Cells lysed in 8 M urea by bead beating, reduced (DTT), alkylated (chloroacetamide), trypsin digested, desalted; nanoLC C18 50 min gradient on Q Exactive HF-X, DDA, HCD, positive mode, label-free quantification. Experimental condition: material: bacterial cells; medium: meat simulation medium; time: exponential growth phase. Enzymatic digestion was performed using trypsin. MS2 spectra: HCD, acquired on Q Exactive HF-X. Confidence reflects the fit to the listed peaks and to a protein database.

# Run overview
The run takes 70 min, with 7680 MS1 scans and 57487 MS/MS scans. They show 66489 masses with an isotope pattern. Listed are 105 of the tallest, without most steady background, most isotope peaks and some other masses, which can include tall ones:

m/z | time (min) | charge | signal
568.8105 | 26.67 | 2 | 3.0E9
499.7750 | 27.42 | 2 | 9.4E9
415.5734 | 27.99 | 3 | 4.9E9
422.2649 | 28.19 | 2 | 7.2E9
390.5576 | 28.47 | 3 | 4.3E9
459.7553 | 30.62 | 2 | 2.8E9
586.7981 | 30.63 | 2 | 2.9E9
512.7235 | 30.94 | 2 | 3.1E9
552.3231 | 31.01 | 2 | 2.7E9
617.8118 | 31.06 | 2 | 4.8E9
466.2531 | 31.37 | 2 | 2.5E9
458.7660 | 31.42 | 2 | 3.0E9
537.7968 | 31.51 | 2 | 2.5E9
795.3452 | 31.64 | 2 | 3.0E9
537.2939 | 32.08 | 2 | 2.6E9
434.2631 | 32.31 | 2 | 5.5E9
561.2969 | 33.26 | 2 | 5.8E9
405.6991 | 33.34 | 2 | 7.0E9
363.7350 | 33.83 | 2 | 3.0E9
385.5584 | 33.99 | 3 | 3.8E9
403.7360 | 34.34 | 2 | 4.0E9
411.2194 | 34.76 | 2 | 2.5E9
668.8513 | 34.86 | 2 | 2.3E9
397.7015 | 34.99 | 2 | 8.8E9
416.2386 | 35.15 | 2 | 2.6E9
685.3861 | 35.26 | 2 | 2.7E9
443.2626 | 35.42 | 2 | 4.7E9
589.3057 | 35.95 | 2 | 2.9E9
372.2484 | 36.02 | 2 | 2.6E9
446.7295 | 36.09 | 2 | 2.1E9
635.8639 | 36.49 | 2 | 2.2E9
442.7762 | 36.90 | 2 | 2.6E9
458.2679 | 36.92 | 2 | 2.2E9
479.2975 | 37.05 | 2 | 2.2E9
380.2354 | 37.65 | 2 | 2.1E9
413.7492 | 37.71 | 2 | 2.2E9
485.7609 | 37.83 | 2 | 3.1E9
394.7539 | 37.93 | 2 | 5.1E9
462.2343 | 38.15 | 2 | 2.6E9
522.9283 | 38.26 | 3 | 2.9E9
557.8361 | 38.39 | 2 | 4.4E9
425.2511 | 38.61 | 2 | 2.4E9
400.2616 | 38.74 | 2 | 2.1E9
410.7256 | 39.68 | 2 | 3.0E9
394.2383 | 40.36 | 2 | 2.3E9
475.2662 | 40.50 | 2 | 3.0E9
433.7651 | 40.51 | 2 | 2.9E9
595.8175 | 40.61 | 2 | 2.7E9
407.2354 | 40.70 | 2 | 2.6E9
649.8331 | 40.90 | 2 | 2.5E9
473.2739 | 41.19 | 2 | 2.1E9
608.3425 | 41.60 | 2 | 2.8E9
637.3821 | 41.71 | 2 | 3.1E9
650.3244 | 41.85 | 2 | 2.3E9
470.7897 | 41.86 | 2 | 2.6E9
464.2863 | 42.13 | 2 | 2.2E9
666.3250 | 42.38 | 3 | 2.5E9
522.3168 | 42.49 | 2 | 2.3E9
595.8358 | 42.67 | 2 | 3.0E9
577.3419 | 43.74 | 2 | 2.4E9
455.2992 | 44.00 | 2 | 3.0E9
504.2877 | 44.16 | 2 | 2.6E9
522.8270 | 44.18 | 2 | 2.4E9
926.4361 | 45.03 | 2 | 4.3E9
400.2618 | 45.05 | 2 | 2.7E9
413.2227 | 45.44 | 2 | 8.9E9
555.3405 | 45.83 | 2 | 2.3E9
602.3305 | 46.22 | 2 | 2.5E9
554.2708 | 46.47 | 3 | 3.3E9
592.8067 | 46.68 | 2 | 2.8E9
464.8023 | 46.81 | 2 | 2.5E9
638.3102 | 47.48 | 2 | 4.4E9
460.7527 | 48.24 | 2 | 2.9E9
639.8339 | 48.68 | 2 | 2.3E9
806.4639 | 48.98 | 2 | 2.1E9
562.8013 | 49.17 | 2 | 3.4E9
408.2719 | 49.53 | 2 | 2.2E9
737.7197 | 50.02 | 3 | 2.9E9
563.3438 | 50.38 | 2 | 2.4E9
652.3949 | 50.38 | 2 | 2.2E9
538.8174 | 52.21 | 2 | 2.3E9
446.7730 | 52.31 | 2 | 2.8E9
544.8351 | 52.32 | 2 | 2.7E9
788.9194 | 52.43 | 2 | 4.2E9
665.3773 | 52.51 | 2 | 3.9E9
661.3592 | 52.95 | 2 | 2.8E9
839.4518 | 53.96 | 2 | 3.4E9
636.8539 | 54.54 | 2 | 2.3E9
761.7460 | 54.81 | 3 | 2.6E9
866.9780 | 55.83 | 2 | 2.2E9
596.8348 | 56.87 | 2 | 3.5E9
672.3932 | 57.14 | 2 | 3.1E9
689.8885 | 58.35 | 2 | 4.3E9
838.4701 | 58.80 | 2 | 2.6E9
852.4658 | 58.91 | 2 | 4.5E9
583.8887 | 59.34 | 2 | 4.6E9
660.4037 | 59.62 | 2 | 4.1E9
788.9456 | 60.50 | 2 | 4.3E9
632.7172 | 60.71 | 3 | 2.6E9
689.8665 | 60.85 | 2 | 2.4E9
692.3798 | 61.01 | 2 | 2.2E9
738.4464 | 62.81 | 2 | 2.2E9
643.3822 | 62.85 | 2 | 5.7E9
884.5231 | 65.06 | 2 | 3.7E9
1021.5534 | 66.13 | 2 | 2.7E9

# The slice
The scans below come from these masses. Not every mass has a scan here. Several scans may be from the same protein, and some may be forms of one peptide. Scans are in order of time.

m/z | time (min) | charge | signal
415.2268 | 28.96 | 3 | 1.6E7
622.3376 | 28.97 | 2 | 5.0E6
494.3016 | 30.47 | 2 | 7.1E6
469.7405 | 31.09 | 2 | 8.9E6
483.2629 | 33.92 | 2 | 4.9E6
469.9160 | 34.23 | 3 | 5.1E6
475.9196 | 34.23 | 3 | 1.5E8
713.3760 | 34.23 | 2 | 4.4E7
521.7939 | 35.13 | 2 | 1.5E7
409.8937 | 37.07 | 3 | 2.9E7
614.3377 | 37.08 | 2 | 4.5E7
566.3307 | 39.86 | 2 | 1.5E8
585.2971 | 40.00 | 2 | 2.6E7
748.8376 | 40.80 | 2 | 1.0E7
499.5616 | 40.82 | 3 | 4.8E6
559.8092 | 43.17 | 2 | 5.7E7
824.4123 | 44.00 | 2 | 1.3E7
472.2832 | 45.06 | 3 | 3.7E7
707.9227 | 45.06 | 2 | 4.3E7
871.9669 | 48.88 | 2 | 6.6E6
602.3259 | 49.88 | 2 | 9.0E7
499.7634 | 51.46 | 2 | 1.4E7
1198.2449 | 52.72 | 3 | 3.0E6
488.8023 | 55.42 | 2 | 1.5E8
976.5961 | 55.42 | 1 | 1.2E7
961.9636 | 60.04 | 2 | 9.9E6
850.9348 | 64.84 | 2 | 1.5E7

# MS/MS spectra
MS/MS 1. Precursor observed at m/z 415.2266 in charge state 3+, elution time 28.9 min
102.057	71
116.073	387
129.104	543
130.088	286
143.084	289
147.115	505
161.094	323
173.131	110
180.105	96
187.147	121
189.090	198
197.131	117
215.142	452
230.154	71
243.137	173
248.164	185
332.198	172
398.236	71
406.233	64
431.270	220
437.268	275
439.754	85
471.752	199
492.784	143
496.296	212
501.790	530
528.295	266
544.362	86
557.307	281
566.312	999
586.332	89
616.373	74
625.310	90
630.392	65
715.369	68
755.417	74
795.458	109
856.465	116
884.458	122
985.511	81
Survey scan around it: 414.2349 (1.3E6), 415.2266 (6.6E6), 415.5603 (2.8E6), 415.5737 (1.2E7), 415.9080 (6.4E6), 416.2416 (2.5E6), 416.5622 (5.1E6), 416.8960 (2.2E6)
Candidate sequences:
1) STLM[+15.9949]NHIVGQK | very strong
From: GTPase Era (era, A0A2X0PX26)
Labelled peaks:
| m/z | ion |
|---|---|
| 129.104 | y1-H2O |
| 130.088 | y1-NH3 |
| 147.115 | y1 |
| 161.094 | a2 |
| 189.090 | b2 |
| 332.198 | y3 |
| 398.236 | y7++ |
| 431.270 | y4 |
| 439.754 | y8-CH4SO++ |
| 471.752 | y8++ |
| 496.296 | y9-CH4SO++ |
| 528.295 | y9++ |
| 795.458 | y7 |

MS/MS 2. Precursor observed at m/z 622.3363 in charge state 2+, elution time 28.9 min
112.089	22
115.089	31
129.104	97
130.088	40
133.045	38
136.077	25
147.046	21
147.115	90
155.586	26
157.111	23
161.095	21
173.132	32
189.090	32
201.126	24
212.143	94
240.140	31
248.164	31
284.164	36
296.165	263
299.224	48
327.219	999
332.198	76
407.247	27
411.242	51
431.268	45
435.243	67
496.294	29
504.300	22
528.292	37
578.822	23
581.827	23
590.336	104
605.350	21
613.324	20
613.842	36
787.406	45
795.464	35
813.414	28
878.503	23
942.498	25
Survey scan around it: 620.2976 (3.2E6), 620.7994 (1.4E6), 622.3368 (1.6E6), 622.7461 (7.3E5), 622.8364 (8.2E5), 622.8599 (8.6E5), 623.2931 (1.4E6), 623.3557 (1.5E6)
The same neutral mass as scan 1, in a different charge state and at about the same time. Shared peaks include that scan's b2, y1, y3, y4, y7 and y9++.
Candidate sequences:
1) STLM[+15.9949]NHIVGQK | very strong
From: GTPase Era (era, A0A2X0PX26)
Labelled peaks:
| m/z | ion |
|---|---|
| 129.104 | y1-H2O |
| 130.088 | y1-NH3 |
| 147.115 | y1 |
| 161.095 | a2 |
| 189.090 | b2 |
| 284.164 | b3-H2O |
| 332.198 | y3 |
| 431.268 | y4 |
| 496.294 | y9-CH4SO++ |
| 528.292 | y9++ |
| 578.822 | y10++ |
| 590.336 | precursor-CH4SO++ |
| 795.464 | y7 |
| 878.503 | y8-CH4SO |
| 942.498 | y8 |

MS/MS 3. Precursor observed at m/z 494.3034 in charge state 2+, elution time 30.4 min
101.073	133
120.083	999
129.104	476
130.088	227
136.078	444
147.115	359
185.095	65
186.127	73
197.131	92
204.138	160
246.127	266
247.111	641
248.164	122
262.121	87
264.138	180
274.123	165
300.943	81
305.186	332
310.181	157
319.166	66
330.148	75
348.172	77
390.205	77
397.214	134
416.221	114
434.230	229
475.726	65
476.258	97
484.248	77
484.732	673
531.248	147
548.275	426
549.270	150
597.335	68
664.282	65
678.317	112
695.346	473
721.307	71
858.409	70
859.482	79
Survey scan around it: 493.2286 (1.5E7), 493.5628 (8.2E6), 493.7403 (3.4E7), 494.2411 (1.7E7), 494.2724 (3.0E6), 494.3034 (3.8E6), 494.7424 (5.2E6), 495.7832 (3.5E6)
Candidate sequences:
1) KLVKEADGK | strong
From: Uncharacterized protein (BTBSAS_80040, A0A2X0QH18)
Labelled peaks:
| m/z | ion |
|---|---|
| 129.104 | y1-H2O |
| 130.088 | y1-NH3 |
| 147.115 | y1 |
| 186.127 | y2-H2O |
| 204.138 | y2 |
| 319.166 | y3 |
| 390.205 | y4 |
Likely interfering peptide: QYFNEGTK/2 at m/z 493.74, with y2 248.164, y3 305.186, y4 434.230, y5 548.275, y6 695.346, y7 858.409

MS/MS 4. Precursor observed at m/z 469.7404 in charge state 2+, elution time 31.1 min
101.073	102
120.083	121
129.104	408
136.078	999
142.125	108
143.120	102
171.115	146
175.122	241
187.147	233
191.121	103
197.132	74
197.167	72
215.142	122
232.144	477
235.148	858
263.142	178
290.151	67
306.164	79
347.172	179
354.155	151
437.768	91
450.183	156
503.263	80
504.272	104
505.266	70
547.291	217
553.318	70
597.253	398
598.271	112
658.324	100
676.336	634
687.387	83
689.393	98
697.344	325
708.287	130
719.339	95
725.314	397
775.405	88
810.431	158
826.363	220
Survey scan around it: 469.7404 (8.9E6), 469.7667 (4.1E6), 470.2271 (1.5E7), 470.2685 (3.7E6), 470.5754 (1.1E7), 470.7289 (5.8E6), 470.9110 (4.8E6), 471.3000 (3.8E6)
Candidate sequences:
1) YVESLN[+0.9840]GR | very strong
From: Branched-chain amino acid dehydrogenase (bcd, A0A1D2KIR8)
Labelled peaks:
| m/z | ion |
|---|---|
| 136.078 | Y immonium |
| 175.122 | y1 |
| 232.144 | y2 |
| 235.148 | a2 |
| 263.142 | b2 |
| 347.172 | y3 |
| 547.291 | y5 |
| 658.324 | y6-H2O |
| 676.336 | y6 |
| 775.405 | y7 |

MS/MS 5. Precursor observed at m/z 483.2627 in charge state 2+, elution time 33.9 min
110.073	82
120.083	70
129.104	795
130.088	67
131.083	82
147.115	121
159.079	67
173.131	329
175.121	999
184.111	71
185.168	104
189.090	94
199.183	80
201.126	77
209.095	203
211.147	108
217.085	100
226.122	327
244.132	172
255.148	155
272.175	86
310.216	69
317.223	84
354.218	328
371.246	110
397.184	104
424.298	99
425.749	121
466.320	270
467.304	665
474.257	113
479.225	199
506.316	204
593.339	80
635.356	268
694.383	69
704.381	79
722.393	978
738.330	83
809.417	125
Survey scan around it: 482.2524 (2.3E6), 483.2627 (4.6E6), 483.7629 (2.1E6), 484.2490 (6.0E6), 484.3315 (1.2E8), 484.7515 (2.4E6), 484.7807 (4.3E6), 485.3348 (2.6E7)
Candidate sequences:
1) DKSEALFR | very strong
From: Branched-chain amino acid dehydrogenase (bcd, A0A1D2KIR8)
Labelled peaks:
| m/z | ion |
|---|---|
| 120.083 | F immonium |
| 175.121 | y1 |
| 189.090 | internal SE-CO |
| 217.085 | internal SE |
| 226.122 | b2-H2O |
| 244.132 | b2 |
| 425.749 | y7++ |
| 474.257 | precursor-H2O++ |
| 506.316 | y4 |
| 635.356 | y5 |
| 704.381 | y6-H2O |
| 722.393 | y6 |
Likely interfering peptide: GTDTFEVAK/2 at m/z 484.25, with y1 147.115, b2 159.079, y3 317.223, y5 593.339, y6 694.383, y7 809.417

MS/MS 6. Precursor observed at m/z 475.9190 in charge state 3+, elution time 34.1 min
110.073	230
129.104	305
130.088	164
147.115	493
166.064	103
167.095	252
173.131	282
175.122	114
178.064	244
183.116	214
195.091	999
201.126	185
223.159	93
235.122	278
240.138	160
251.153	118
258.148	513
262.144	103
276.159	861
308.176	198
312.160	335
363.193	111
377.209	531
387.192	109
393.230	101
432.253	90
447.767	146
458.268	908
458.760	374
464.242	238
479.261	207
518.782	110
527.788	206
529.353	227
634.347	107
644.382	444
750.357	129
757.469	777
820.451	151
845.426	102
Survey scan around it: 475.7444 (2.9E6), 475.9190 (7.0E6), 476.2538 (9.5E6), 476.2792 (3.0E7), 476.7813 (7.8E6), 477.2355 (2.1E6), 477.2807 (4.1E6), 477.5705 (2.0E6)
Candidate sequences:
1) EEIPHSVAVTTDK | very strong
From: GTPase Era (era, A0A2X0PX26)
Labelled peaks:
| m/z | ion |
|---|---|
| 110.073 | H immonium |
| 129.104 | y1-H2O |
| 130.088 | y1-NH3 |
| 147.115 | y1 |
| 262.144 | y2 |
| 363.193 | y3 |
| 464.242 | y4 |
| 479.261 | y9++ |
| 518.782 | y10-H2O++ |
| 527.788 | y10++ |
| 634.347 | y6 |
| 820.451 | y8 |
| 845.426 | b8-H2O |

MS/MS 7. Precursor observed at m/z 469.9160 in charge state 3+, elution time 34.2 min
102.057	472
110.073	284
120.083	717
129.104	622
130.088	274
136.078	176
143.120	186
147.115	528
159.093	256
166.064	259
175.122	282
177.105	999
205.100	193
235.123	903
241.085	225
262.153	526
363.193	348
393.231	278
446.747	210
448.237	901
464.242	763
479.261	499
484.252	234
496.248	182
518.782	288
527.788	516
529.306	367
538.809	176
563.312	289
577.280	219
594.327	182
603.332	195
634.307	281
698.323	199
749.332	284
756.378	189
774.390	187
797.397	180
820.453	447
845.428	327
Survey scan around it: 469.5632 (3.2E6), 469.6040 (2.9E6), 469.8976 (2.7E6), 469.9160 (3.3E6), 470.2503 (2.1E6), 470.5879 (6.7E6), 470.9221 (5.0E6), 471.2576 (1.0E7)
Candidate sequences:
1) EE[-18.0106]IPHSVAVTTDK | weak
2) E[-18.0106]EIPHSVAVTTDK | weak
The fragments leave the site open.
From: GTPase Era (era, A0A2X0PX26)
Labelled peaks (top candidate):
| m/z | ion |
|---|---|
| 102.057 | a1 |
| 110.073 | H immonium |
| 129.104 | y1-H2O |
| 130.088 | y1-NH3 |
| 147.115 | y1 |
| 241.085 | b2 |
| 363.193 | y3 |
| 464.242 | y4 |
| 479.261 | y9++ |
| 518.782 | y10-H2O++ |
| 527.788 | y10++ |
| 563.312 | y5 |
| 756.378 | b7-H2O |
| 774.390 | b7 |
| 820.453 | y8 |
| 845.428 | b8 |

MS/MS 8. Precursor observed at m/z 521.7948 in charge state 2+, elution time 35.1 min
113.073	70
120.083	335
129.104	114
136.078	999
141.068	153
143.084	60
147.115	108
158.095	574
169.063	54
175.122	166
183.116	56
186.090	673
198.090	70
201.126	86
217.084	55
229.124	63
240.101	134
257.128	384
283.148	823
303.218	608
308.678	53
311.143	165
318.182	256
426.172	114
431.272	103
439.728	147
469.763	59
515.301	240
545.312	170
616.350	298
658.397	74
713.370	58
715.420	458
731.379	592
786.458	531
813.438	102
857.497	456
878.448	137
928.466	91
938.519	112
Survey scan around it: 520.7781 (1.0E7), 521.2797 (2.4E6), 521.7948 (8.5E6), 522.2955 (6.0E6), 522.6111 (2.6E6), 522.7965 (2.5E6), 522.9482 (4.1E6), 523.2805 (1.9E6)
Candidate sequences:
1) NAAAGLNIGGGK | very strong
From: Branched-chain amino acid dehydrogenase (bcd, A0A1D2KIR8)
Labelled peaks:
| m/z | ion |
|---|---|
| 129.104 | y1-H2O |
| 143.084 | internal AA |
| 147.115 | y1 |
| 158.095 | a2 |
| 169.063 | b2-NH3 |
| 186.090 | b2 |
| 240.101 | b3-NH3 |
| 257.128 | b3 |
| 311.143 | b4-NH3 |
| 318.182 | y4 |
| 431.272 | y5 |
| 545.312 | y6 |
| 658.397 | y7 |
| 715.420 | y8 |
| 786.458 | y9 |
| 857.497 | y10 |

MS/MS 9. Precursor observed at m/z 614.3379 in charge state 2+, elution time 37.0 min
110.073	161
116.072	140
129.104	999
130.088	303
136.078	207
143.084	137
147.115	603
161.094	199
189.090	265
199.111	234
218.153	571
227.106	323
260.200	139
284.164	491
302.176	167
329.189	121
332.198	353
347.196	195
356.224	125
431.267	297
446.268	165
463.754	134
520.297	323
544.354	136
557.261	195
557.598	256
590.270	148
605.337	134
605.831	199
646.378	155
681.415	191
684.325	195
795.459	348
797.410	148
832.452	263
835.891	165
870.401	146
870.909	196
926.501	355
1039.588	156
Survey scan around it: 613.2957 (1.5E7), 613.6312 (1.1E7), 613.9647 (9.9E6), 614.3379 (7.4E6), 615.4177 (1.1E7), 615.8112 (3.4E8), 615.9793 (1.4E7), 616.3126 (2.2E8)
Relative to scan 1, the neutral mass is about 16.00 Da lighter. The peaks in common include that scan's b2, y1, y3, y4 and y7. Moved by the same mass, divided by the ion's charge: that scan's y8++ to 463.754, y9++ to 520.297.
Candidate sequences:
1) STLMNHIVGQK | very strong
From: GTPase Era (era, A0A2X0PX26)
Labelled peaks:
| m/z | ion |
|---|---|
| 110.073 | H immonium |
| 129.104 | y1-H2O |
| 130.088 | y1-NH3 |
| 147.115 | y1 |
| 161.094 | a2 |
| 189.090 | b2 |
| 284.164 | b3-H2O |
| 302.176 | b3 |
| 332.198 | y3 |
| 431.267 | y4 |
| 463.754 | y8++ |
| 520.297 | y9++ |
| 544.354 | y5 |
| 605.337 | precursor-H2O++ |
| 605.831 | precursor-NH3++ |
| 681.415 | y6 |
| 684.325 | b6 |
| 795.459 | y7 |
| 797.410 | b7 |
| 926.501 | y8 |
| 1039.588 | y9 |

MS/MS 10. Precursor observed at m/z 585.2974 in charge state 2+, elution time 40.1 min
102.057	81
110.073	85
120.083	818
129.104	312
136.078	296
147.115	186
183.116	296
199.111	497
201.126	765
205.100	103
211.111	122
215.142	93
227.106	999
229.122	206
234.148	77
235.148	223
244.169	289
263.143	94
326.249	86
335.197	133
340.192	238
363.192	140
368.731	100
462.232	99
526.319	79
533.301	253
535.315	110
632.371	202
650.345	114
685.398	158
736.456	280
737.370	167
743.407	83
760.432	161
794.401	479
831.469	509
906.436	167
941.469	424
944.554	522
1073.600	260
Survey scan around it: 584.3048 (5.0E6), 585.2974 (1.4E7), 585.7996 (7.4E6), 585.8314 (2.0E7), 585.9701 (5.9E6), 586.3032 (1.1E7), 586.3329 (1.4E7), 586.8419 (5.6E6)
Candidate sequences:
1) EVFGSDSLTSK | very strong
From: Branched-chain amino acid dehydrogenase (bcd, A0A1D2KIR8)
Labelled peaks:
| m/z | ion |
|---|---|
| 102.057 | a1 |
| 120.083 | F immonium |
| 129.104 | y1-H2O |
| 147.115 | y1 |
| 201.126 | a2 |
| 211.111 | b2-H2O |
| 229.122 | b2 |
| 234.148 | y2 |
| 335.197 | y3 |
| 462.232 | y9-H2O++ |
| 535.315 | y5 |
| 650.345 | y6 |
| 794.401 | y8 |
| 941.469 | y9 |

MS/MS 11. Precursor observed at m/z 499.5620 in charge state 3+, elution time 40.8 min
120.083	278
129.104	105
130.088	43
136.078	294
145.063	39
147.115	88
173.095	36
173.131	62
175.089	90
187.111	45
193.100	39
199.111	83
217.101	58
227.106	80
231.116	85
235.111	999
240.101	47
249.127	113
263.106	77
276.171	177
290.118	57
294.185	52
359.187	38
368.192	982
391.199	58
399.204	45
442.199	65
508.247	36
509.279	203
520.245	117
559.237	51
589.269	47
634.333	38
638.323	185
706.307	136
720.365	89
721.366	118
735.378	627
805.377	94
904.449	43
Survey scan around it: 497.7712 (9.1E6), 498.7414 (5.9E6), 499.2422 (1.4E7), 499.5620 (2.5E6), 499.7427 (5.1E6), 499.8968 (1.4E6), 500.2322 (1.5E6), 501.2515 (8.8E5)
Candidate sequences:
1) DGYEQVVFC[+57.0215]HDK | very strong
From: Branched-chain amino acid dehydrogenase (bcd, A0A1D2KIR8)
Labelled peaks:
| m/z | ion |
|---|---|
| 120.083 | F immonium |
| 129.104 | y1-H2O |
| 130.088 | y1-NH3 |
| 136.078 | Y immonium |
| 145.063 | a2 |
| 147.115 | y1 |
| 399.204 | y3 |
| 508.247 | y8-NH3++ |
| 559.237 | y4 |
| 706.307 | y5 |
| 805.377 | y6 |
| 904.449 | y7 |

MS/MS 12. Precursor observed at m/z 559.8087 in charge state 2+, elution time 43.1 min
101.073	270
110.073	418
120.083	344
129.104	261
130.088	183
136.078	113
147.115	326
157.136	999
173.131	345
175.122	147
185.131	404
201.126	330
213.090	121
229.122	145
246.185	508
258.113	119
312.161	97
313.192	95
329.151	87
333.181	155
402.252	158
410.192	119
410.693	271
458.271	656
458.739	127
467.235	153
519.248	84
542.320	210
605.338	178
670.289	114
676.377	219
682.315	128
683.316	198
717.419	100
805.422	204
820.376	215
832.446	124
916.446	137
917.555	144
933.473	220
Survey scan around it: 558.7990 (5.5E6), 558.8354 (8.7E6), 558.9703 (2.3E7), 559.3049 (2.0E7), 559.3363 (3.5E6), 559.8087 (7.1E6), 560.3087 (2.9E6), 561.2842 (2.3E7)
Candidate sequences: no peptide assigned

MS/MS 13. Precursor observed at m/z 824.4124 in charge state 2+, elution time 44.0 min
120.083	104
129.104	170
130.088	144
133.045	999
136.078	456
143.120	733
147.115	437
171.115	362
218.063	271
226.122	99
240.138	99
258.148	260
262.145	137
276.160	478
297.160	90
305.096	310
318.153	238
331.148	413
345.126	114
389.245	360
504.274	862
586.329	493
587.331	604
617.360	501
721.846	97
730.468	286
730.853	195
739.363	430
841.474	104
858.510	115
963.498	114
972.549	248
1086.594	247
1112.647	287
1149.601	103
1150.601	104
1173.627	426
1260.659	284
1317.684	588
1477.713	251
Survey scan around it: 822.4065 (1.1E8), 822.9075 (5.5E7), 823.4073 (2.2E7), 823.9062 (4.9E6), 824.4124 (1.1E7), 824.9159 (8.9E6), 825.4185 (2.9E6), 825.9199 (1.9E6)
Candidate sequences:
1) AVC[+57.0215]GSSNNQLLDIEK | strong
From: Branched-chain amino acid dehydrogenase (bcd, A0A1D2KIR8)
Labelled peaks:
| m/z | ion |
|---|---|
| 129.104 | y1-H2O |
| 130.088 | y1-NH3 |
| 133.045 | C(cam) immonium |
| 143.120 | a2 |
| 147.115 | y1 |
| 171.115 | b2 |
| 218.063 | internal C[+57.0215]G |
| 258.148 | y2-H2O |
| 276.160 | y2 |
| 305.096 | internal C[+57.0215]GS |
| 331.148 | b3 |
| 389.245 | y3 |
| 504.274 | y4 |
| 617.360 | y5 |
| 730.853 | y13-NH3++ |
| 739.363 | y13++ |
| 841.474 | y7-NH3 |
| 858.510 | y7 |
| 972.549 | y8 |
| 1086.594 | y9 |
| 1173.627 | y10 |
| 1260.659 | y11 |
| 1317.684 | y12 |
| 1477.713 | y13 |

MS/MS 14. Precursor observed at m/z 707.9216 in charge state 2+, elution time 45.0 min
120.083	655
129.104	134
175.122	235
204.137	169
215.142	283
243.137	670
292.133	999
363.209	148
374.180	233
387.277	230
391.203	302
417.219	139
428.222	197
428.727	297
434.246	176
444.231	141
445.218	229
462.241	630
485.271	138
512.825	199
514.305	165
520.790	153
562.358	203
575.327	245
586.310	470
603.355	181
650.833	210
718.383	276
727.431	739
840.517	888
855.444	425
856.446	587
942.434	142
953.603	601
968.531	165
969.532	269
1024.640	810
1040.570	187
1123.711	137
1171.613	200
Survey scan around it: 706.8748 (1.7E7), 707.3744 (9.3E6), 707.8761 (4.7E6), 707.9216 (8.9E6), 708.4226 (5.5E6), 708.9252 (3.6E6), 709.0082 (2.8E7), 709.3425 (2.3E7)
Candidate sequences:
1) SGFVAIIGRPNVGK | very strong
From: GTPase Era (era, A0A2X0PX26)
Labelled peaks:
| m/z | ion |
|---|---|
| 120.083 | F immonium |
| 129.104 | y1-H2O |
| 204.137 | y2 |
| 292.133 | b3 |
| 363.209 | a4 |
| 391.203 | b4 |
| 434.246 | a5 |
| 444.231 | b5-H2O |
| 462.241 | b5 |
| 512.825 | y10++ |
| 514.305 | y5 |
| 562.358 | y11++ |
| 575.327 | b6 |
| 727.431 | y7 |
| 840.517 | y8 |
| 953.603 | y9 |
| 1024.640 | y10 |
| 1123.711 | y11 |
Likely interfering peptide: IEMALHDTDVLR/2 at m/z 706.87, with y1 175.122, b2 243.137, b3 374.180, y3 387.277, b4 445.218, y5 603.355, y6 718.383, y7 855.444, y8 968.531

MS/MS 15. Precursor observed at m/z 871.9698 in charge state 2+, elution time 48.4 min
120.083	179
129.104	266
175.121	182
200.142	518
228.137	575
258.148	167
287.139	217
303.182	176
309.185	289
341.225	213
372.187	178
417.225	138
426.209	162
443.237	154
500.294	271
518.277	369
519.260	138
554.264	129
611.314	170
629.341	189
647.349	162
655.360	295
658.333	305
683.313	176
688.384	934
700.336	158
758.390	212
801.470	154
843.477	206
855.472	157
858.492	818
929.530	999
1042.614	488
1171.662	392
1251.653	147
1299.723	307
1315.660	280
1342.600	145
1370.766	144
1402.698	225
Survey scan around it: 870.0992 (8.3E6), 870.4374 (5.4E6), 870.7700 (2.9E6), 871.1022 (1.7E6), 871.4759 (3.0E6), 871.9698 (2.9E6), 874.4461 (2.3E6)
Candidate sequences: not identified

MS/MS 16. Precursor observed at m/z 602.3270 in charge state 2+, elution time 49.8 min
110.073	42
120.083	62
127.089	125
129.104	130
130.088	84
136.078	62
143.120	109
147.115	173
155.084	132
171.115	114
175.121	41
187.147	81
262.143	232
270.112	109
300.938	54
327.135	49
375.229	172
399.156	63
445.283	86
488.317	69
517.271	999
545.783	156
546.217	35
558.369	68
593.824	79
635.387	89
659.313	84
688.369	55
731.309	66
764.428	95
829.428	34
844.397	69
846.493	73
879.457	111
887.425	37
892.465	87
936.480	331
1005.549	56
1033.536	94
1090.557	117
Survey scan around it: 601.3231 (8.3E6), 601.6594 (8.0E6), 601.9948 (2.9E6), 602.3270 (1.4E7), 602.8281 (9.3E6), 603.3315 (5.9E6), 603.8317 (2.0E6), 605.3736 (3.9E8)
Candidate sequences:
1) LGPGDEFIIDK | very strong
From: GTPase Era (era, A0A2X0PX26)
Labelled peaks:
| m/z | ion |
|---|---|
| 120.083 | F immonium |
| 127.089 | internal GP-CO |
| 129.104 | y1-H2O |
| 130.088 | y1-NH3 |
| 143.120 | a2 |
| 147.115 | y1 |
| 155.084 | internal GP |
| 171.115 | b2 |
| 262.143 | y2 |
| 270.112 | internal PGD |
| 327.135 | internal GPGD |
| 375.229 | y3 |
| 399.156 | internal PGDE |
| 488.317 | y4 |
| 517.271 | y9++ |
| 545.783 | y10++ |
| 635.387 | y5 |
| 659.313 | internal PGDEFI |
| 764.428 | y6 |
| 829.428 | b8 |
| 879.457 | y7 |
| 936.480 | y8 |
| 1033.536 | y9 |
| 1090.557 | y10 |
Likely interfering peptide: VYTHDDIIGTEIGGALK/3 at m/z 601.33, with y5 445.283, y6 558.369, b6 731.309, b7 844.397

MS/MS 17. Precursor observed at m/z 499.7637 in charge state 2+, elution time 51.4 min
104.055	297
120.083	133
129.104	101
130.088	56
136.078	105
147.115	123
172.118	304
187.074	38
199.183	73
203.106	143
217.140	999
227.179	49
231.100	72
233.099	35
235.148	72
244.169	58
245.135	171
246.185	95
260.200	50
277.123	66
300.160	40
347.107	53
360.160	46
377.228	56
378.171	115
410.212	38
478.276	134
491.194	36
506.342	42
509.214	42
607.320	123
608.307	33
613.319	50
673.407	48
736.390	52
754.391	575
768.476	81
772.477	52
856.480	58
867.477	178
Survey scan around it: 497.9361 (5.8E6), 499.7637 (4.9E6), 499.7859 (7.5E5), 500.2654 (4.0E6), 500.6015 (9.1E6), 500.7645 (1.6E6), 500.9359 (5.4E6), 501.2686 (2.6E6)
Candidate sequences:
1) MLFETMVK | very strong
From: Branched-chain amino acid dehydrogenase (bcd, A0A1D2KIR8)
Labelled peaks:
| m/z | ion |
|---|---|
| 104.055 | M immonium |
| 120.083 | F immonium |
| 129.104 | y1-H2O |
| 130.088 | y1-NH3 |
| 147.115 | y1 |
| 203.106 | internal ET-CO |
| 217.140 | a2 |
| 231.100 | internal ET |
| 233.099 | internal TM |
| 245.135 | b2 |
| 246.185 | y2 |
| 277.123 | internal FE |
| 360.160 | internal FET-H2O |
| 377.228 | y3 |
| 378.171 | internal FET |
| 478.276 | y4 |
| 509.214 | internal FETM |
| 607.320 | y5 |
| 754.391 | y6 |
| 867.477 | y7 |

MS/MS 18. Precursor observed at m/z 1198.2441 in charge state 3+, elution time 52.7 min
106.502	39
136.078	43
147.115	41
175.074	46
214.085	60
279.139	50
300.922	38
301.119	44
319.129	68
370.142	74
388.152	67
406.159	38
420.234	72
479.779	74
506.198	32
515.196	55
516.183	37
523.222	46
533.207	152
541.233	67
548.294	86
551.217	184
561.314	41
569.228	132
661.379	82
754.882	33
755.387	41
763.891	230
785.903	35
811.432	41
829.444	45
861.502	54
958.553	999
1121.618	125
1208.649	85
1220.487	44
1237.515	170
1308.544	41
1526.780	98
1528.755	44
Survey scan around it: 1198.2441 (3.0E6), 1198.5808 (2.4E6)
Candidate sequences: not identified

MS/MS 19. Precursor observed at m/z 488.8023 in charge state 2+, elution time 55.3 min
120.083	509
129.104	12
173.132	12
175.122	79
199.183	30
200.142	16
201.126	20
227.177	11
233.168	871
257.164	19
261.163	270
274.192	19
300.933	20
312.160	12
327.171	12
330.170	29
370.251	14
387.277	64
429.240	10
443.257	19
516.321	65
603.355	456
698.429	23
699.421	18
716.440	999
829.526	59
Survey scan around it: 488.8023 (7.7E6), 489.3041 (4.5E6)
Candidate sequences:
1) FIISELVR | very strong
From: GTPase Era (era, A0A2X0PX26)
Labelled peaks:
| m/z | ion |
|---|---|
| 120.083 | F immonium |
| 173.132 | internal IS-CO |
| 175.122 | y1 |
| 199.183 | internal II-CO |
| 201.126 | internal IS |
| 227.177 | internal II |
| 233.168 | a2 |
| 257.164 | y2-NH3 |
| 261.163 | b2 |
| 274.192 | y2 |
| 312.160 | internal ISE-H2O |
| 330.170 | internal ISE |
| 370.251 | y3-NH3 |
| 387.277 | y3 |
| 429.240 | internal SELV |
| 443.257 | internal IISE |
| 516.321 | y4 |
| 603.355 | y5 |
| 698.429 | y6-H2O |
| 716.440 | y6 |
| 829.526 | y7 |

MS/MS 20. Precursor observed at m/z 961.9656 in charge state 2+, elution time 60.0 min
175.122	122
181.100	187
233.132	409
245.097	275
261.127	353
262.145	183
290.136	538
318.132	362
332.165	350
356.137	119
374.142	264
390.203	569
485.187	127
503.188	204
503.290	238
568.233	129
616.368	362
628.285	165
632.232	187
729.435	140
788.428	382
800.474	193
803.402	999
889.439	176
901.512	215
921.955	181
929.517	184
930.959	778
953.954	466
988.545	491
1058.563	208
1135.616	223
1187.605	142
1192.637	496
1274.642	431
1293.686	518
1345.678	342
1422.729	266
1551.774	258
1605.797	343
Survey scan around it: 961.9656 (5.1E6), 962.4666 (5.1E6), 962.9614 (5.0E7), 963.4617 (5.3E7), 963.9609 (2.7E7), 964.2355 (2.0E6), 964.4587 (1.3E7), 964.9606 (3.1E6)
Candidate sequences:
1) MWPYASEEEALNDVLR | very strong
From: Branched-chain amino acid dehydrogenase (bcd, A0A1D2KIR8)
Labelled peaks:
| m/z | ion |
|---|---|
| 175.122 | y1 |
| 290.136 | a2 |
| 318.132 | b2 |
| 332.165 | internal PYA |
| 729.435 | y6 |
| 800.474 | y7 |
| 803.402 | y14++ |
| 929.517 | y8 |
| 1058.563 | y9 |
| 1187.605 | y10 |
| 1274.642 | y11 |
| 1345.678 | y12 |
| 1605.797 | y14 |
Likely interfering peptide: M[+15.9949]PEEETGFSLGDLLGADK/2 at m/z 962.96, with b2 245.097, y2 262.145, b3 374.142, y4 390.203, b4 503.188, y5 503.290, b5 632.232, y8 788.428, y9 901.512, y10 988.545, y11 1135.616, y12 1192.637, y13 1293.686, y14 1422.729, y15 1551.774

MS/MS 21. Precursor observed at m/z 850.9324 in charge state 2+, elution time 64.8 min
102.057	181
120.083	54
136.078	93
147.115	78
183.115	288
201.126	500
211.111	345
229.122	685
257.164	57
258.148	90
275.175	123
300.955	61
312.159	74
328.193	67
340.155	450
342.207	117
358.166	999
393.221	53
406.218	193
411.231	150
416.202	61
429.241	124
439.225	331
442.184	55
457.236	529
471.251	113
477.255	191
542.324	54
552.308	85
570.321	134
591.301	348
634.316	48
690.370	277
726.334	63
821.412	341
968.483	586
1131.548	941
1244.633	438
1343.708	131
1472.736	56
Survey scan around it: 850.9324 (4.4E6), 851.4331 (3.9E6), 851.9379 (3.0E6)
Candidate sequences:
1) EVEVIYFMVNAMQK | very strong
From: GTPase Era (era, A0A2X0PX26)
Labelled peaks:
| m/z | ion |
|---|---|
| 102.057 | a1 |
| 120.083 | F immonium |
| 136.078 | Y immonium |
| 147.115 | y1 |
| 201.126 | a2 |
| 211.111 | b2-H2O |
| 229.122 | b2 |
| 257.164 | y2-H2O |
| 258.148 | y2-NH3 |
| 275.175 | y2 |
| 328.193 | internal VEV |
| 340.155 | b3-H2O |
| 342.207 | internal EVI |
| 358.166 | b3 |
| 406.218 | y3 |
| 416.202 | internal MVNA |
| 429.241 | a4 |
| 439.225 | b4-H2O |
| 442.184 | internal YFM |
| 457.236 | b4 |
| 477.255 | y4 |
| 542.324 | a5 |
| 552.308 | b5-H2O |
| 570.321 | b5 |
| 591.301 | y5 |
| 690.370 | y6 |
| 821.412 | y7 |
| 968.483 | y8 |
| 1131.548 | y9 |
| 1244.633 | y10 |
| 1343.708 | y11 |
| 1472.736 | y12 |

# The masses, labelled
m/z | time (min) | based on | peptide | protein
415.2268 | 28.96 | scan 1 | STLM[+15.9949]NHIVGQK | era
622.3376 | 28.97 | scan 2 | STLM[+15.9949]NHIVGQK | era
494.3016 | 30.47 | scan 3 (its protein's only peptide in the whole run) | KLVKEADGK | Uncharacterized protein (A0A2X0QH18) (rests on one peptide)
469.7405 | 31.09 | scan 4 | YVESLN[+0.9840]GR | bcd
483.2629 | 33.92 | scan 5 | DKSEALFR | bcd
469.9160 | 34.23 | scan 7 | EE[-18.0106]IPHSVAVTTDK (site uncertain) | era
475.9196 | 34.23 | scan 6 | EEIPHSVAVTTDK | era
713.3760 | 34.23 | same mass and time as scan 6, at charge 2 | EEIPHSVAVTTDK | era
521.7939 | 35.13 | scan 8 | NAAAGLNIGGGK | bcd
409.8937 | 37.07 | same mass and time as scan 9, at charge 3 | STLMNHIVGQK | era
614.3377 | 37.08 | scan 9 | STLMNHIVGQK | era
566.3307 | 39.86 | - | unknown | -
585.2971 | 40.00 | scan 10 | EVFGSDSLTSK | bcd
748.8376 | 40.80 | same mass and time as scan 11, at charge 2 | DGYEQVVFC[+57.0215]HDK | bcd
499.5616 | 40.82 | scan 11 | DGYEQVVFC[+57.0215]HDK | bcd
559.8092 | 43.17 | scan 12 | unknown | -
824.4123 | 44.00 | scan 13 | AVC[+57.0215]GSSNNQLLDIEK | bcd
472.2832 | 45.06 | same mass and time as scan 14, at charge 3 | SGFVAIIGRPNVGK | era
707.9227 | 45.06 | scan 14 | SGFVAIIGRPNVGK | era
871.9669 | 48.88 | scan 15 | unknown | -
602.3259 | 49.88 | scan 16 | LGPGDEFIIDK | era
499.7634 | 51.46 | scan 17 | MLFETMVK | bcd
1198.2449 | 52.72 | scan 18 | unknown | -
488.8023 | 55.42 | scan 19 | FIISELVR | era
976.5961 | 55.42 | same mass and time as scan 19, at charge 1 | FIISELVR | era
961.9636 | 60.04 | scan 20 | MWPYASEEEALNDVLR | bcd
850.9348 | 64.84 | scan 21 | EVEVIYFMVNAMQK | era

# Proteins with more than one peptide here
- Scans 1, 2, 6, 7, 9, 14, 16, 19 and 21: 6 peptides of GTPase Era (era, A0A2X0PX26). These scans cover residues 8-32, 87-111, 193-200 and 209-221 of its 304 residues.
- Scans 4, 5, 8, 10, 11, 13, 17 and 20: 8 peptides of Branched-chain amino acid dehydrogenase (bcd, A0A1D2KIR8). These scans cover residues 1-20, 44-59, 68-79, 89-96, 101-108, 163-173 and 254-268 of its 366 residues.